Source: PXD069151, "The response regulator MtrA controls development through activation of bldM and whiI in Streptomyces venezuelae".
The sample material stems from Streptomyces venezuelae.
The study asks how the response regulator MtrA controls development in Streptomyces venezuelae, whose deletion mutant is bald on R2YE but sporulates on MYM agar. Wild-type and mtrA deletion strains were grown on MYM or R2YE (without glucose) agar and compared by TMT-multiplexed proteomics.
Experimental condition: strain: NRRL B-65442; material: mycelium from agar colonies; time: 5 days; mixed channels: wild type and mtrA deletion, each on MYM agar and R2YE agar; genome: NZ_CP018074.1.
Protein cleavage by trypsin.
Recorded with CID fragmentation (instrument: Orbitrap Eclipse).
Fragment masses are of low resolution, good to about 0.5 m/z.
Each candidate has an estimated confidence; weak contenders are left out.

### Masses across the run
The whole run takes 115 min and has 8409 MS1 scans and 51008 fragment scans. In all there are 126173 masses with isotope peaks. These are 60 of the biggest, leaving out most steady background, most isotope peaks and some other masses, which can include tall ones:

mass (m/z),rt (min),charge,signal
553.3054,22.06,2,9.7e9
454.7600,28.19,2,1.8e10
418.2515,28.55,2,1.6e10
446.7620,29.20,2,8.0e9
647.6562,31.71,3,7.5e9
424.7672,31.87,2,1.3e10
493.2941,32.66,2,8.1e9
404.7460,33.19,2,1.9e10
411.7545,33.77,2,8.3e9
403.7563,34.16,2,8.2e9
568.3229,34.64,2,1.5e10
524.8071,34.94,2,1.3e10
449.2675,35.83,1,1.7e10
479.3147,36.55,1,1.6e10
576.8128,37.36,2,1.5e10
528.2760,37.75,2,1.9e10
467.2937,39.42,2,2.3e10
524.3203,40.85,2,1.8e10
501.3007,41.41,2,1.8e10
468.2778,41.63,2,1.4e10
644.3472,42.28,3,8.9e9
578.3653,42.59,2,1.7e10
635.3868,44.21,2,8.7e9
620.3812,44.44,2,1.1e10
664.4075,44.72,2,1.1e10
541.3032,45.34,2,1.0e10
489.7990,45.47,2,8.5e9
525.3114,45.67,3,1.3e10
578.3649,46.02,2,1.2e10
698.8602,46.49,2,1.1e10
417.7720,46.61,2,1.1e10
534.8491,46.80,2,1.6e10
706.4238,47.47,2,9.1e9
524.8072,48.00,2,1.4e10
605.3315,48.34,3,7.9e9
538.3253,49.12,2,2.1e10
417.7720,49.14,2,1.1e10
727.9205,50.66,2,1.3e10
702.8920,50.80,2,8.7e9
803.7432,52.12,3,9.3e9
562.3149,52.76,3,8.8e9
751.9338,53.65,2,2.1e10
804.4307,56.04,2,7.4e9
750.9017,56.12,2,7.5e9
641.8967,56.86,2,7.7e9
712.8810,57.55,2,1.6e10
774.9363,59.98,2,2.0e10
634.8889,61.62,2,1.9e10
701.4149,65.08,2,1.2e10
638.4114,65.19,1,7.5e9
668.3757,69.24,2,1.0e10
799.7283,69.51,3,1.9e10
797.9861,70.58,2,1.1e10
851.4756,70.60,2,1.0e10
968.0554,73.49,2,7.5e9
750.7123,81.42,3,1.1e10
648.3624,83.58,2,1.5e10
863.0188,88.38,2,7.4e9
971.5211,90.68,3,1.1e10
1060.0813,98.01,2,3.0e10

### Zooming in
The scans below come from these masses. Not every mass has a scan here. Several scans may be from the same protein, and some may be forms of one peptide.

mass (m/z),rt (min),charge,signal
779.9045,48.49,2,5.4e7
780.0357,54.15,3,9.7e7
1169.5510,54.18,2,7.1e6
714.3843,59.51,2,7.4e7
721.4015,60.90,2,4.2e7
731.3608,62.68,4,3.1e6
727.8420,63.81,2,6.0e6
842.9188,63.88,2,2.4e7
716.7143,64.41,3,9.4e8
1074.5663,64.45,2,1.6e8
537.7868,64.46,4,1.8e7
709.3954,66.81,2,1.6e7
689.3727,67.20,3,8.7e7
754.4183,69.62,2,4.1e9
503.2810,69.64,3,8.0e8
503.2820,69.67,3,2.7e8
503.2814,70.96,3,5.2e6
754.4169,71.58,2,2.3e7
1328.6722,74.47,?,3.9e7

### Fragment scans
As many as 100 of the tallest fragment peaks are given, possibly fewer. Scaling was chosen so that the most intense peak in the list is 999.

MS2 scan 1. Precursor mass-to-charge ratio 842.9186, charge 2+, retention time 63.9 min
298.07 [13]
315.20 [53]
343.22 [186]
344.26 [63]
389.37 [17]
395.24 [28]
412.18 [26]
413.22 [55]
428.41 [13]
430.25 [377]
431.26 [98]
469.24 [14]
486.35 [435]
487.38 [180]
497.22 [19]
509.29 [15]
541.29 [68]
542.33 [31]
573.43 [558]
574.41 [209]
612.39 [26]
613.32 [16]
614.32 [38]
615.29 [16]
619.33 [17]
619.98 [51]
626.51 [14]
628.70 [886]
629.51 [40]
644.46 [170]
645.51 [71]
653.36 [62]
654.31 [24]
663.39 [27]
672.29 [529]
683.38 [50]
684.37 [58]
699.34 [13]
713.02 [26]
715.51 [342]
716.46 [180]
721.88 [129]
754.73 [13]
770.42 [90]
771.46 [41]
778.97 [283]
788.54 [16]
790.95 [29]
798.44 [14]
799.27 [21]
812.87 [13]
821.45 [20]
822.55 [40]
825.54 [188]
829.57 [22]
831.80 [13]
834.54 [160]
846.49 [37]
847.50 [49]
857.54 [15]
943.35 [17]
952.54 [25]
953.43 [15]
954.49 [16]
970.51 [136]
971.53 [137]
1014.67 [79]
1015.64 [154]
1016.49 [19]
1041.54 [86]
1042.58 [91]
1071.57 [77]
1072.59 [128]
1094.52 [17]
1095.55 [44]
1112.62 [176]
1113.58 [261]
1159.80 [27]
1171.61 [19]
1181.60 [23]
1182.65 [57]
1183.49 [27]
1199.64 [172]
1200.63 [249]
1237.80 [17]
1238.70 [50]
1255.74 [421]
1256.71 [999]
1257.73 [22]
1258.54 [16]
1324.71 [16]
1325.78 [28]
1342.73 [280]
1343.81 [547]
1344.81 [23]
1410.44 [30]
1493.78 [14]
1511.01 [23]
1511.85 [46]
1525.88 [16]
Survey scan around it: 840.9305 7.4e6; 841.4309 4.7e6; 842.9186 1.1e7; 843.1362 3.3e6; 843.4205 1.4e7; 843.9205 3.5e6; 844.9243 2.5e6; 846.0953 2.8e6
Assignment: [Acetyl]-SNVSPSGPAMAASPLTR, near certain
Peak assignments:
315.20 a3
343.22 b3
389.37 y3
412.18 b4-H2O
413.22 b4-NH3
430.25 b4
431.26 b4 13C
486.35 y4
487.38 y4 13C
573.43 y5
574.41 y5 13C
614.32 b6
615.29 b6 13C
628.70 y13++
644.46 y6
645.51 y6 13C
653.36 b7-H2O
672.29 y14++
715.51 y7
716.46 y7 13C
721.88 y15++
822.55 b9-NH3
829.57 y8-NH3
846.49 y8
952.54 b10-H2O
970.51 b10
1014.67 y10
1041.54 b11
1071.57 y11
1095.55 b12-NH3
1112.62 b12
1181.60 b13-H2O
1182.65 b13-NH3
1183.49 b13-NH3 13C
1199.64 b13
1238.70 y13-NH3
1255.74 y13
1325.78 y14-NH3
1342.73 y14

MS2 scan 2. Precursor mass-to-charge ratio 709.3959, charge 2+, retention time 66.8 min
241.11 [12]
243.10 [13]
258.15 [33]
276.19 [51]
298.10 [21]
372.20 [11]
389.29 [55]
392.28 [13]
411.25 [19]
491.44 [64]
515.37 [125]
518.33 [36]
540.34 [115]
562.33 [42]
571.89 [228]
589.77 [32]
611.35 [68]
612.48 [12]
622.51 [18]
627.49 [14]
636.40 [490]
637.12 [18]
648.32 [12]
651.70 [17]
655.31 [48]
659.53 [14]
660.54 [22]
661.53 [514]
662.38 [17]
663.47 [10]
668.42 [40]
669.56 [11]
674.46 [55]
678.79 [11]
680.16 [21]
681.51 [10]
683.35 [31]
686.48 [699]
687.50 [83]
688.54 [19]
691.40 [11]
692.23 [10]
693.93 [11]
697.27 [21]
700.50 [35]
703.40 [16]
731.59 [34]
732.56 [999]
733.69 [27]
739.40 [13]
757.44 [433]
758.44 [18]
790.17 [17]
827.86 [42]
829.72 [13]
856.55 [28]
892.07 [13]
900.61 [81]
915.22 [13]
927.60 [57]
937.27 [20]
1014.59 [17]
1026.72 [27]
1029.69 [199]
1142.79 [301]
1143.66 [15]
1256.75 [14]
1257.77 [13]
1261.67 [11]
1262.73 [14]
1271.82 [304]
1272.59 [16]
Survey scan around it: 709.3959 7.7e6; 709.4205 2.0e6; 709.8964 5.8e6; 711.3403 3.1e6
Assignment: [TMTpro]-SVAVAPAELEQ, near certain
Peak assignments:
258.15 y2-H2O
276.19 y2
389.29 y3
491.44 b2
518.33 y4
562.33 b3
661.53 b4
662.38 b4 13C
668.42 y6-H2O
669.56 y6-H2O 13C
686.48 y6
687.50 y6 13C
700.50 precursor-H2O++
732.56 b5
733.69 b5 13C
757.44 y7
758.44 y7 13C
856.55 y8
900.61 b7
927.60 y9
1026.72 y10
1029.69 b8
1142.79 b9
1143.66 b9 13C
1271.82 b10

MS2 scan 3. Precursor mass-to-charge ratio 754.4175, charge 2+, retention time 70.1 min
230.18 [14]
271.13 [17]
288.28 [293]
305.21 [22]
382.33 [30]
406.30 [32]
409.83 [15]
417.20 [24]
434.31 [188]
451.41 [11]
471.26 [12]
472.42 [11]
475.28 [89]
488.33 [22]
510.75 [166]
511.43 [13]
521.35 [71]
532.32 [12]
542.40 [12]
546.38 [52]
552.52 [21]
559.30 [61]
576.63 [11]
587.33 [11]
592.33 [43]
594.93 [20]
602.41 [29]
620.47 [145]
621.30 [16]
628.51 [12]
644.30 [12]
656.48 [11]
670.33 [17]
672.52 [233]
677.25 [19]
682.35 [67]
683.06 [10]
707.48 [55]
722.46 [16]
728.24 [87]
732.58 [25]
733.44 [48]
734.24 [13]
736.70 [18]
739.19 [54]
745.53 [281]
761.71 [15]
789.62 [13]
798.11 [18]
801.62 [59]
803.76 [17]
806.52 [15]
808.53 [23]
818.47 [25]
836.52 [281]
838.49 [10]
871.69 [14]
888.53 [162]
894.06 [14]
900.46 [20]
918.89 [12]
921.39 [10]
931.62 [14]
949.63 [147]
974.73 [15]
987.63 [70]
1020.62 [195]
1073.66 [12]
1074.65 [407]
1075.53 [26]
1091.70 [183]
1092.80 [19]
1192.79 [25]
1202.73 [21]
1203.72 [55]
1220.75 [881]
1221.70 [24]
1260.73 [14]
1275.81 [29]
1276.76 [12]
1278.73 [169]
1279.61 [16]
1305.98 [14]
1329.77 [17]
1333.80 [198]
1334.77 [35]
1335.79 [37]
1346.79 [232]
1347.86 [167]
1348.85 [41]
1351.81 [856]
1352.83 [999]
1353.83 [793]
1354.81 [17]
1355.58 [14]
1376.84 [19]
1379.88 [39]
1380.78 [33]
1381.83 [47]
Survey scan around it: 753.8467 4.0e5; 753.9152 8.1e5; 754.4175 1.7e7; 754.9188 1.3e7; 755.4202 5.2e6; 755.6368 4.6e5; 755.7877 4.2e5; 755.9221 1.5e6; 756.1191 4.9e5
Assignment: [TMTpro]-ESVSELAAEIR, near certain
Peak assignments:
288.28 y2
406.30 a1
417.20 y3
434.31 b1
488.33 y4
521.35 b2
559.30 y5
592.33 a3
602.41 b3-H2O
620.47 b3
621.30 b3 13C
672.52 y6
707.48 b4
745.53 precursor-H2O++
801.62 y7
808.53 a5
818.47 b5-H2O
836.52 b5
888.53 y8
949.63 b6
987.63 y9
1020.62 b7
1074.65 y10
1075.53 y10 13C
1091.70 b8
1092.80 b8 13C
1192.79 a9
1202.73 b9-H2O
1203.72 b9-NH3
1220.75 b9
1221.70 b9 13C
1333.80 b10
1334.77 b10 13C

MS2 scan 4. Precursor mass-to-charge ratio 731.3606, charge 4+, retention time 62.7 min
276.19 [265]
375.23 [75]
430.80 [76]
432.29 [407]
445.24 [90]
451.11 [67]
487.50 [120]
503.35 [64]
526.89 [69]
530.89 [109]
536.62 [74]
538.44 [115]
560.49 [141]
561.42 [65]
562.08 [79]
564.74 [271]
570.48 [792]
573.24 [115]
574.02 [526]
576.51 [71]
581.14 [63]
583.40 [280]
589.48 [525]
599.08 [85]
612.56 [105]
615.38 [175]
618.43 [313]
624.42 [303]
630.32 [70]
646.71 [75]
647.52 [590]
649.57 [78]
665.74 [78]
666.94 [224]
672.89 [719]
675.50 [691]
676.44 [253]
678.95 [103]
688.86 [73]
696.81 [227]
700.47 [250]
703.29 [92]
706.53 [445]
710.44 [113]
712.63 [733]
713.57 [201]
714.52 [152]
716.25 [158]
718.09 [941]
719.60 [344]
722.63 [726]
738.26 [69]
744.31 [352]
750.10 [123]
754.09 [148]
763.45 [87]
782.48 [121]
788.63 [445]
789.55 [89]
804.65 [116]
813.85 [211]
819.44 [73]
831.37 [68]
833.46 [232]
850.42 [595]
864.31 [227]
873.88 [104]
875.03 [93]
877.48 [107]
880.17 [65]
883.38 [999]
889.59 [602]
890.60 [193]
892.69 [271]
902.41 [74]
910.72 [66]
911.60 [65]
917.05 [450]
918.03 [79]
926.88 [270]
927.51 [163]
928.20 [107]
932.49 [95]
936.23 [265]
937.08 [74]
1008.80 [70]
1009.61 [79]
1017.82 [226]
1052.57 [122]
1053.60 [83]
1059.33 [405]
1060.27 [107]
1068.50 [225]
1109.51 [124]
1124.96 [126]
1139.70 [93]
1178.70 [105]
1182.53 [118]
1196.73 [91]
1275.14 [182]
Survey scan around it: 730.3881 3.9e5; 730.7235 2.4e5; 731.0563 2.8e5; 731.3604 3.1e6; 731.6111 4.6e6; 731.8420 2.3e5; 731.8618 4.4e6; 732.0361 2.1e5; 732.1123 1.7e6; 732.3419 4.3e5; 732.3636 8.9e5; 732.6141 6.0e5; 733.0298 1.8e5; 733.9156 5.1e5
Assignment: [TMTpro]-HFVGDGGTAFGSSTTGSYTIDQGVTR, near certain
Peak assignments:
276.19 y2
375.23 y3
430.80 b5++
432.29 y4
526.89 y9++
538.44 b8++
560.49 y5
570.48 y10++
574.02 b9++
589.48 b2
599.08 y11++
647.52 b10++
649.57 y12++
675.50 y6
676.44 y6 13C
719.60 b12++
754.09 b13-H2O++
788.63 y7
789.55 y7 13C
804.65 b14-H2O++
813.85 b14++
864.31 b15++
880.17 y17-H2O++
889.59 y8
890.60 y8 13C
892.69 b16++
936.23 b17++
1008.80 b18-H2O++
1017.82 b18++
1052.57 y9
1053.60 y9 13C
1059.33 b19-H2O++
1068.50 b19++
1124.96 b20++
1139.70 y10
1178.70 y11-H2O
1182.53 b21++
1196.73 y11

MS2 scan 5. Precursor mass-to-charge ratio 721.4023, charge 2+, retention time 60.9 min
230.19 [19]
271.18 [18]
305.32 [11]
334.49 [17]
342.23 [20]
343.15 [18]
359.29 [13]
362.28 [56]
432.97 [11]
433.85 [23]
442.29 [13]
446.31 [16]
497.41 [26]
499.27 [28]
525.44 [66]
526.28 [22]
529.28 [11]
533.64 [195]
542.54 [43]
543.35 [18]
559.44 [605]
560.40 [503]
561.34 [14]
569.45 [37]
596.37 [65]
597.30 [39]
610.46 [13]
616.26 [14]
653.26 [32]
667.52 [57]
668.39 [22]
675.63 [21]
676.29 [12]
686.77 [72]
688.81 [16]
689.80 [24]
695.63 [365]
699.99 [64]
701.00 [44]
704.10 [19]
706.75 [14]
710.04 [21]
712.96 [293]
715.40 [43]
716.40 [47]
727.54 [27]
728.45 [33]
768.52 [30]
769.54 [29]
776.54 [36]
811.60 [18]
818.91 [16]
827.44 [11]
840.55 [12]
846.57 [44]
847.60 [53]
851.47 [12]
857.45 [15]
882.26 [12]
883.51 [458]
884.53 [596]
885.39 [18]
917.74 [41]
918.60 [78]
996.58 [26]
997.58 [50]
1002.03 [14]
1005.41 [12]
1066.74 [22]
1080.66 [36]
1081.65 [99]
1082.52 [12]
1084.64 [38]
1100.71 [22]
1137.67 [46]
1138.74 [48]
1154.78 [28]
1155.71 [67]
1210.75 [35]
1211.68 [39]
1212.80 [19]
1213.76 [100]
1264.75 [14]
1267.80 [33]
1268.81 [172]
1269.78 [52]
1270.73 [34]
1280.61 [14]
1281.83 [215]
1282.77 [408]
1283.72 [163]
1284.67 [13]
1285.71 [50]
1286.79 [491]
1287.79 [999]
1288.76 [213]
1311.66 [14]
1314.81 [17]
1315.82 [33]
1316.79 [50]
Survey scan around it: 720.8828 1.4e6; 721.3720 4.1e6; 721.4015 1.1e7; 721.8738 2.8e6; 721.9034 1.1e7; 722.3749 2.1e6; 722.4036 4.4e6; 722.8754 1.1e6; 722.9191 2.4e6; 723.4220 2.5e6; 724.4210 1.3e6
Assignment: [TMTpro]-GYAATDLSAIR, near certain
Peak assignments:
362.28 b1
497.41 a2
525.44 b2
526.28 b2 13C
559.44 y5
596.37 b3
667.52 b4
668.39 b4 13C
768.52 b5
846.57 y8
883.51 b6
996.58 b7
1080.66 y10
1154.78 b9
1267.80 b10

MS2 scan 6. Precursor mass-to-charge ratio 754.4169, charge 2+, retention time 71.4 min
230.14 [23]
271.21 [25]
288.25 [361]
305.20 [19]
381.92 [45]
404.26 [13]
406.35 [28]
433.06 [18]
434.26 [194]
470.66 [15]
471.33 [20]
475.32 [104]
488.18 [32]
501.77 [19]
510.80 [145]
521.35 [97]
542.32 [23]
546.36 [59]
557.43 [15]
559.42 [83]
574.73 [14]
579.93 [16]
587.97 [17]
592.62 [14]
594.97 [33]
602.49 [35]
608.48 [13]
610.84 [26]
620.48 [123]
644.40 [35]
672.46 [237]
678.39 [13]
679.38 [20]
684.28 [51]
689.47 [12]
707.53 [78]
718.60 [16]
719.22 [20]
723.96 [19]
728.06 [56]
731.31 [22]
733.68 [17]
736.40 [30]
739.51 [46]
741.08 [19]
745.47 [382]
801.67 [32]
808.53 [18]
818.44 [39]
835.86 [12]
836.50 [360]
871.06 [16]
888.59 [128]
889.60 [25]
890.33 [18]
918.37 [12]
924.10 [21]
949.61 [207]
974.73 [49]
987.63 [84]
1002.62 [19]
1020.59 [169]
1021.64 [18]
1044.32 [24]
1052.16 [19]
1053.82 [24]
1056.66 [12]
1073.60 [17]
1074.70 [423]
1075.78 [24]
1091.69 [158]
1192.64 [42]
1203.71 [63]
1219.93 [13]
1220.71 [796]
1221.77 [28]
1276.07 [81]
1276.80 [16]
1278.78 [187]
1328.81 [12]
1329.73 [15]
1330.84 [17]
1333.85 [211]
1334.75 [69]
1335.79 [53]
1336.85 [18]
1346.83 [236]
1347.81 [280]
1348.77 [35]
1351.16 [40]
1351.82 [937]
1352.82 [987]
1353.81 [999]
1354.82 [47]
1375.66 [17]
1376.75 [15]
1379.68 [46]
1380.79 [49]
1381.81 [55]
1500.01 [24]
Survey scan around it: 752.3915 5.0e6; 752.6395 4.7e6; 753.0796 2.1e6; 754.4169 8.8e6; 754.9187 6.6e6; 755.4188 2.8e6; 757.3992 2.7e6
The same precursor as scan 3. Shared peaks include that scan's b10, y2, y5, y6, y7, y8, y9 and y10.
Assignment: [TMTpro]-ESVSELAAEIR, near certain
Peak assignments:
288.25 y2
406.35 a1
434.26 b1
521.35 b2
542.32 y5-NH3
559.42 y5
602.49 b3-H2O
620.48 b3
672.46 y6
679.38 a4
707.53 b4
745.47 precursor-H2O++
801.67 y7
818.44 b5-H2O
836.50 b5
888.59 y8
889.60 y8 13C
949.61 b6
987.63 y9
1020.59 b7
1021.64 b7 13C
1074.70 y10
1075.78 y10 13C
1091.69 b8
1192.64 a9
1203.71 b9-NH3
1220.71 b9
1221.77 b9 13C
1333.85 b10
1334.75 b10 13C

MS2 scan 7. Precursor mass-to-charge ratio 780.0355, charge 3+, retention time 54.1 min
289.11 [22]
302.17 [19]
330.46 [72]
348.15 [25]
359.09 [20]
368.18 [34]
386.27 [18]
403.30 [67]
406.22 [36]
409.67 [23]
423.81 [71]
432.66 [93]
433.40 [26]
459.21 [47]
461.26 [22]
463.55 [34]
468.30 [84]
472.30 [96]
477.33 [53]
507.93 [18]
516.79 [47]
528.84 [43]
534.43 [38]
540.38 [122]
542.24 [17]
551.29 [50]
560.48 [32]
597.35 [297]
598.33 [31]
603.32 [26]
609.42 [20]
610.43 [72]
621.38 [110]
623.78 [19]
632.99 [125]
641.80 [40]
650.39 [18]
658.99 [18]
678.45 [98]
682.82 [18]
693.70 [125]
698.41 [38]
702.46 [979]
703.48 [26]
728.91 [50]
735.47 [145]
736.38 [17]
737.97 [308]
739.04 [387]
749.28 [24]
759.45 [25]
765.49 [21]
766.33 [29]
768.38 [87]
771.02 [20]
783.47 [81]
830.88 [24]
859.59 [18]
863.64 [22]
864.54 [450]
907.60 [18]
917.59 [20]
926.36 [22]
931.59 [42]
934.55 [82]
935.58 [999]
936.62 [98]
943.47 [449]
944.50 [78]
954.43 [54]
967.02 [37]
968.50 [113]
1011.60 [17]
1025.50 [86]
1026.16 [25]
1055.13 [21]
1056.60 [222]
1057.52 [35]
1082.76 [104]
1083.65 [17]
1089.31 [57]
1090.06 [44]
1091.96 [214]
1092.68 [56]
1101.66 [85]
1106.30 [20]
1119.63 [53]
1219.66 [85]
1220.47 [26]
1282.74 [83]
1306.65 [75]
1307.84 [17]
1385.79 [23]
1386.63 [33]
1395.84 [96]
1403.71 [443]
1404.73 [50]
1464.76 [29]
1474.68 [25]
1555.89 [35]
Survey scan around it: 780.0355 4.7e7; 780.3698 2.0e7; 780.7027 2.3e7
Assignment: [TMTpro]-TAGSGGEAPSYIC[Carbamidomethyl]WGHNNR, near certain
Peak assignments:
403.30 y3
406.22 b1
472.30 y7++
477.33 b2
528.84 y8++
534.43 b3
540.38 y4
560.48 b10++
597.35 y5
598.33 y5 13C
610.43 y9++
621.38 b4
632.99 b11-H2O++
678.45 b5
698.41 b12++
702.46 y11++
735.47 b6
736.38 b6 13C
737.97 y12++
765.49 y6-H2O
783.47 y6
830.88 y14++
864.54 b7
917.59 b8-H2O
931.59 y17++
935.58 b8
936.62 b8 13C
943.47 y7
944.50 y7 13C
967.02 y18++
968.50 b16++
1025.50 b17++
1056.60 y8
1057.52 y8 13C
1082.76 b18++
1101.66 b10-H2O
1119.63 b10
1219.66 y9
1220.47 y9 13C
1282.74 b11
1306.65 y10
1307.84 y10 13C
1386.63 y11-NH3
1395.84 b12
1403.71 y11
1404.73 y11 13C
1474.68 y12
1555.89 b13

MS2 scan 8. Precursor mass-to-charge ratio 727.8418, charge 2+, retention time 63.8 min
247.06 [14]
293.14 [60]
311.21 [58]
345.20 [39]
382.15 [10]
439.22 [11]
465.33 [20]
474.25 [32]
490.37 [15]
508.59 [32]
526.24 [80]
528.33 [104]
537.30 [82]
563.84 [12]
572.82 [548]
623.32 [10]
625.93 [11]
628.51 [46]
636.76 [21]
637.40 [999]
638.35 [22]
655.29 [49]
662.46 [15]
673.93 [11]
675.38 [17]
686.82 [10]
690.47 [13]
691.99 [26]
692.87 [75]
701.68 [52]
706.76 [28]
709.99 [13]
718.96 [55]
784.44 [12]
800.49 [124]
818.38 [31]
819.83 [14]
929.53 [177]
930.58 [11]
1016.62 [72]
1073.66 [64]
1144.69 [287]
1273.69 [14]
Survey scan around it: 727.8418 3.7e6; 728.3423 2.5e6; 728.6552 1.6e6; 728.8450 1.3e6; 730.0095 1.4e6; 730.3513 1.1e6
Assignment: [TMTpro]-NAFYESGAEY, near certain
Peak assignments:
293.14 y2-H2O
311.21 y2
439.22 y4
490.37 b2
526.24 y5
637.40 b3
638.35 b3 13C
655.29 y6
718.96 precursor-H2O++
800.49 b4
818.38 y7
929.53 b5
930.58 b5 13C
1016.62 b6
1073.66 b7
1144.69 b8
1273.69 b9

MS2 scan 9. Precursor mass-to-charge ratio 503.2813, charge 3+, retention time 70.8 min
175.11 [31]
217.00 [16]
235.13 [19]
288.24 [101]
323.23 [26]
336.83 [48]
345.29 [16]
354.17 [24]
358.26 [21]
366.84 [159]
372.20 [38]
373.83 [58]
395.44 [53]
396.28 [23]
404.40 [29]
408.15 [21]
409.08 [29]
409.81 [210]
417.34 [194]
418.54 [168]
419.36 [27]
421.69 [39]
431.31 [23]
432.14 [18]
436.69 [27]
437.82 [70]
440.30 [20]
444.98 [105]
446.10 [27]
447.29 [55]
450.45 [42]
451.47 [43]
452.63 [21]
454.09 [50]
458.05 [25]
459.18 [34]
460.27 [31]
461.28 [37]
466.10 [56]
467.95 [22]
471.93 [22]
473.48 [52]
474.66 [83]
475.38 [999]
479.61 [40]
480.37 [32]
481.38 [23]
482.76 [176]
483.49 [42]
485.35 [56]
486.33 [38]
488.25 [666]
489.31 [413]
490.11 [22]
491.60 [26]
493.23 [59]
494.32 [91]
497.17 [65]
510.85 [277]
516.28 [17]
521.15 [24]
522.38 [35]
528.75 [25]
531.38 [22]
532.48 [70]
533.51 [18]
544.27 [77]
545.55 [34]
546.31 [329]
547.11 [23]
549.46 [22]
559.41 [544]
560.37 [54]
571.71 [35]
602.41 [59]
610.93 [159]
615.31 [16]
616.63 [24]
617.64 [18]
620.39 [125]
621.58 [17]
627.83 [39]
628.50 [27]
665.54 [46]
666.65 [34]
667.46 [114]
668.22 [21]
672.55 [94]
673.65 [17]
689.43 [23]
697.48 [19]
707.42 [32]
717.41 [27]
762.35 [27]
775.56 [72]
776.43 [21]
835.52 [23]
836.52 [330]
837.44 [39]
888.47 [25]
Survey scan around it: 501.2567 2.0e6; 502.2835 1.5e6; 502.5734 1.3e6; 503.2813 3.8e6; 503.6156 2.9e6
Same neutral mass as scan 3, in a different charge state. The peaks in common include scan 3's b4, b5, y2, y3, y4, y5, y6 and y8.
Assignment: [TMTpro]-ESVSELAAEIR, near certain
Peak assignments:
175.11 y1
288.24 y2
336.83 y6++
409.81 b5-H2O++
417.34 y3
444.98 y8++
475.38 b6++
488.25 y4
494.32 y9++
510.85 b7++
546.31 b8++
559.41 y5
560.37 y5 13C
610.93 b9++
620.39 b3
621.58 b3 13C
667.46 b10++
672.55 y6
673.65 y6 13C
689.43 b4-H2O
707.42 b4
836.52 b5
837.44 b5 13C
888.47 y8

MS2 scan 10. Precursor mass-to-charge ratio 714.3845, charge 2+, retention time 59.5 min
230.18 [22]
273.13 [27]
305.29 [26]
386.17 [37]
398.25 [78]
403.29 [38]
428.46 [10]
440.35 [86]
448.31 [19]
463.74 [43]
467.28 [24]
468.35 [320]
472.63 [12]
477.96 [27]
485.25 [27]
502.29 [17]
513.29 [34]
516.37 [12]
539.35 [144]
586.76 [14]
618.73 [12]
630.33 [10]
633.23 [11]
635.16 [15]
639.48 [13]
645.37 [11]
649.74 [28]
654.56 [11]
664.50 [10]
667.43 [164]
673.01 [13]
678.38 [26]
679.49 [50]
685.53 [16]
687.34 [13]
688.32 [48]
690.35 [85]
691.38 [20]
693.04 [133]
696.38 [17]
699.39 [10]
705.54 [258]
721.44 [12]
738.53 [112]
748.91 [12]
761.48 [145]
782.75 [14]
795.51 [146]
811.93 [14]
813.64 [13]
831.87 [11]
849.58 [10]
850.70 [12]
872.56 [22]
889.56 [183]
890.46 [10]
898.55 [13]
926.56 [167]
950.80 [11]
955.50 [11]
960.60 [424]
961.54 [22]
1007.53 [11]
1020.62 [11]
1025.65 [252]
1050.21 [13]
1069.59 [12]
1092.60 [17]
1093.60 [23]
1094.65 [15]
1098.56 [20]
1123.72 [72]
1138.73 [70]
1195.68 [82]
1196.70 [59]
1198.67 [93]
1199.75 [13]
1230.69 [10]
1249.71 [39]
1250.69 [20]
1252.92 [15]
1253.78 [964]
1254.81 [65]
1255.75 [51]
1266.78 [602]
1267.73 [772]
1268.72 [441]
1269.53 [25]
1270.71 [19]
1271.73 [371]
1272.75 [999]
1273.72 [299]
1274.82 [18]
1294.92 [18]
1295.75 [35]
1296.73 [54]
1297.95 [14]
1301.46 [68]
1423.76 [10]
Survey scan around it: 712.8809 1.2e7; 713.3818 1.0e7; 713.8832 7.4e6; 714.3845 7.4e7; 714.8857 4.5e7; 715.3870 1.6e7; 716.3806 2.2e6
Assignment: [TMTpro]-YAQAGMVLDR, near certain
Peak assignments:
273.13 y2-NH3
403.29 y3
440.35 a1
468.35 b1
539.35 b2
667.43 b3
690.35 y6
691.38 y6 13C
705.54 precursor-H2O++
738.53 b4
761.48 y7
795.51 b5
872.56 y8-NH3
889.56 y8
890.46 y8 13C
926.56 b6
960.60 y9
961.54 y9 13C
1025.65 b7
1138.73 b8
1253.78 b9
1254.81 b9 13C

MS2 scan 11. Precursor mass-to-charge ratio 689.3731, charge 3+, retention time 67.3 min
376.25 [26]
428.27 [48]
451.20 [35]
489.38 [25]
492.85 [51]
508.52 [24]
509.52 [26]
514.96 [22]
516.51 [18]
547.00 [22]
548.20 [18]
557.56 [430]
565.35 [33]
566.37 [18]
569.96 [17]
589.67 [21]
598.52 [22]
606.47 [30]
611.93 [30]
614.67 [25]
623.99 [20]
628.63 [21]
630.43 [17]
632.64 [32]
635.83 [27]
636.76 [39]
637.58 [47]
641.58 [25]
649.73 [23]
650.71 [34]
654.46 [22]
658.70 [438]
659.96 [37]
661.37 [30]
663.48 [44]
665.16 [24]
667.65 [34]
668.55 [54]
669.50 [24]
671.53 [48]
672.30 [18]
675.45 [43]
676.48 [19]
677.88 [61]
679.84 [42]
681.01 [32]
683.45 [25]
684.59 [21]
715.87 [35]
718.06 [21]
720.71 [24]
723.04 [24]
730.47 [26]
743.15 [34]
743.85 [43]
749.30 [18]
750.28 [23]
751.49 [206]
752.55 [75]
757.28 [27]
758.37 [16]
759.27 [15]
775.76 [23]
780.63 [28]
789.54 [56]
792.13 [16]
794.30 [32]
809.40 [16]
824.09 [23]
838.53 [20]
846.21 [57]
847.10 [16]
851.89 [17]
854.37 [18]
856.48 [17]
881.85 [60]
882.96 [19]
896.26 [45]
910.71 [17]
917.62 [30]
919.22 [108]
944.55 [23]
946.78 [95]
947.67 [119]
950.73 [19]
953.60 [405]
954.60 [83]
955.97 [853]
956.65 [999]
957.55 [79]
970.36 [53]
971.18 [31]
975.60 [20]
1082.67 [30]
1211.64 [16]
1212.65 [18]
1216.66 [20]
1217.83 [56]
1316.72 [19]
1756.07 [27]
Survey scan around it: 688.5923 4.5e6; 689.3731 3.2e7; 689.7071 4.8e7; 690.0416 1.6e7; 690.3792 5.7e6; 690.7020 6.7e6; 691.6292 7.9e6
Assignment: [TMTpro]-ALFDSDEEFK[TMTpro]TR, near certain
Peak assignments:
376.25 b1
489.38 b2
557.56 y6++
658.70 y8++
679.84 b9++
715.87 y9++
751.49 b4
752.55 b4 13C
789.54 y10++
846.21 y11++
946.78 b11++
953.60 b6
954.60 b6 13C
1082.67 b7

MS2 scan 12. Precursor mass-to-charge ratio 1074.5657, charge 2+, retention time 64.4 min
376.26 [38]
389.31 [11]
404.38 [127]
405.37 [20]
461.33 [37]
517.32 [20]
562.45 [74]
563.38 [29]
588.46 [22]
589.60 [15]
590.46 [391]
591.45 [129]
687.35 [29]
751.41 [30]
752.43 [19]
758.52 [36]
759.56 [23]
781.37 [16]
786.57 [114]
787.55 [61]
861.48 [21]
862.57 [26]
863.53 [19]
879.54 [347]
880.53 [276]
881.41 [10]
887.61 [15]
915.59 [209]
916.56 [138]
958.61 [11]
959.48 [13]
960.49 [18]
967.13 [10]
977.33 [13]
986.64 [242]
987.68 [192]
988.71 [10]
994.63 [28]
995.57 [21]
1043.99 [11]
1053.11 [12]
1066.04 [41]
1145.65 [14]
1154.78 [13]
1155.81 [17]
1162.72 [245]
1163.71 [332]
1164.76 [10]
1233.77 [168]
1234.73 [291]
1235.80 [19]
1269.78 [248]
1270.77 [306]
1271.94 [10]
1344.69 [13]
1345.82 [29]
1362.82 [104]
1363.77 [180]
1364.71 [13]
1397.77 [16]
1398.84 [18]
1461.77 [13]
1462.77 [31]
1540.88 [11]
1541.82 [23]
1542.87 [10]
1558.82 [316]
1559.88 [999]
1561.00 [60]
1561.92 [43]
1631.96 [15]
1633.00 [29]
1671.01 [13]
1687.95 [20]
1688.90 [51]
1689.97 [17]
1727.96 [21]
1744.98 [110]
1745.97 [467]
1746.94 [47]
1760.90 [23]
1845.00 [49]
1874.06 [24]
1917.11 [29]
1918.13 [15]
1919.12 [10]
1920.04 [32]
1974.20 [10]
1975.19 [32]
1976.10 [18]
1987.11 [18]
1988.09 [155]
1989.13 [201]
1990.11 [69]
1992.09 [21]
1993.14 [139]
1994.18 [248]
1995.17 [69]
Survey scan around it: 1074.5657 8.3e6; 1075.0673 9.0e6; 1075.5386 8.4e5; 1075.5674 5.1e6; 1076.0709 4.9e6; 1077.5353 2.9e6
Assignment: [TMTpro]-VGEPVEAPADQYAGAITR, near certain
Peak assignments:
376.26 a1
389.31 y3
404.38 b1
405.37 b1 13C
461.33 b2
517.32 y5
562.45 a3
588.46 y6
590.46 b3
591.45 b3 13C
687.35 b4
751.41 y7
752.43 y7 13C
758.52 a5
786.57 b5
787.55 b5 13C
861.48 y8-H2O
862.57 y8-NH3
879.54 y8
915.59 b6
916.56 b6 13C
986.64 b7
987.68 b7 13C
994.63 y9
995.57 y9 13C
1154.78 b9
1162.72 y11
1233.77 y12
1269.78 b10
1345.82 y13-NH3
1362.82 y13
1397.77 b11
1541.82 y15-NH3
1558.82 y15
1631.96 b13
1687.95 y16
1688.90 b14
1689.97 b14 13C
1727.96 y17-NH3
1744.98 y17
1845.00 a16

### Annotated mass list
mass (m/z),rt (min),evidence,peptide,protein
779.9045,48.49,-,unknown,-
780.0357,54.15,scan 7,[TMTpro]-TAGSGGEAPSYIC[Carbamidomethyl]WGHNNR,Glutamine synthetase (A0A5P2AWB1)
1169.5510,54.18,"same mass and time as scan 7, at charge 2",[TMTpro]-TAGSGGEAPSYIC[Carbamidomethyl]WGHNNR,Glutamine synthetase (A0A5P2AWB1)
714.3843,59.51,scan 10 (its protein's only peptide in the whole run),[TMTpro]-YAQAGMVLDR,Endonuclease (A0A5P2AWP7) (rests on one peptide)
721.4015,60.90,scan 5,[TMTpro]-GYAATDLSAIR,argS
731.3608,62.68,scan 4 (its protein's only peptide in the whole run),[TMTpro]-HFVGDGGTAFGSSTTGSYTIDQGVTR,beta-glucosidase (A0A5P2B1P3) (rests on one peptide)
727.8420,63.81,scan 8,[TMTpro]-NAFYESGAEY,Glutamine synthetase (A0A5P2AWB1)
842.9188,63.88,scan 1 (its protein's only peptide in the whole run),[Acetyl]-SNVSPSGPAMAASPLTR,Uncharacterized protein (A0A5P2AQS3) (rests on one peptide)
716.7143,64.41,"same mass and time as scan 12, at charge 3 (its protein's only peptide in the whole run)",[TMTpro]-VGEPVEAPADQYAGAITR,1-acyl-sn-glycerol-3-phosphate acyltransferase (A0A5P2DGN8) (rests on one peptide)
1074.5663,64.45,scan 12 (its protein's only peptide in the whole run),[TMTpro]-VGEPVEAPADQYAGAITR,1-acyl-sn-glycerol-3-phosphate acyltransferase (A0A5P2DGN8) (rests on one peptide)
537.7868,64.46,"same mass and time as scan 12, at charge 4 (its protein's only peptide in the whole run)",[TMTpro]-VGEPVEAPADQYAGAITR,1-acyl-sn-glycerol-3-phosphate acyltransferase (A0A5P2DGN8) (rests on one peptide)
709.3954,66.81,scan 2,[TMTpro]-SVAVAPAELEQ,Glutamine synthetase (A0A5P2AWB1)
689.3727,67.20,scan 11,[TMTpro]-ALFDSDEEFK[TMTpro]TR,argS
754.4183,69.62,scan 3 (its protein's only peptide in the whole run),[TMTpro]-ESVSELAAEIR,PadR family transcriptional regulator (A0A5P2D4L5) (rests on one peptide)
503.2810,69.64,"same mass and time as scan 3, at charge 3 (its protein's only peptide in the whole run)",[TMTpro]-ESVSELAAEIR,PadR family transcriptional regulator (A0A5P2D4L5) (rests on one peptide)
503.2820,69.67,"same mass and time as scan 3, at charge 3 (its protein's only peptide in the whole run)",[TMTpro]-ESVSELAAEIR,PadR family transcriptional regulator (A0A5P2D4L5) (rests on one peptide)
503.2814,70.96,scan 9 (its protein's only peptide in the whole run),[TMTpro]-ESVSELAAEIR,PadR family transcriptional regulator (A0A5P2D4L5) (rests on one peptide)
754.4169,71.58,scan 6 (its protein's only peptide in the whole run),[TMTpro]-ESVSELAAEIR,PadR family transcriptional regulator (A0A5P2D4L5) (rests on one peptide)
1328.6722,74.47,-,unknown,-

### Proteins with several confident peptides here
- Scans 2, 7 and 8: 3 peptides of Glutamine synthetase (DEJ46_28640, A0A5P2AWB1). These scans cover residues 33-43, 254-263 and 304-322 of its 453 residues.
- Scans 5 and 11: 2 peptides of Arginine--tRNA ligase (argS, A0A5P2DP80). These scans cover residues 213-224 and 327-337 of its 590 residues.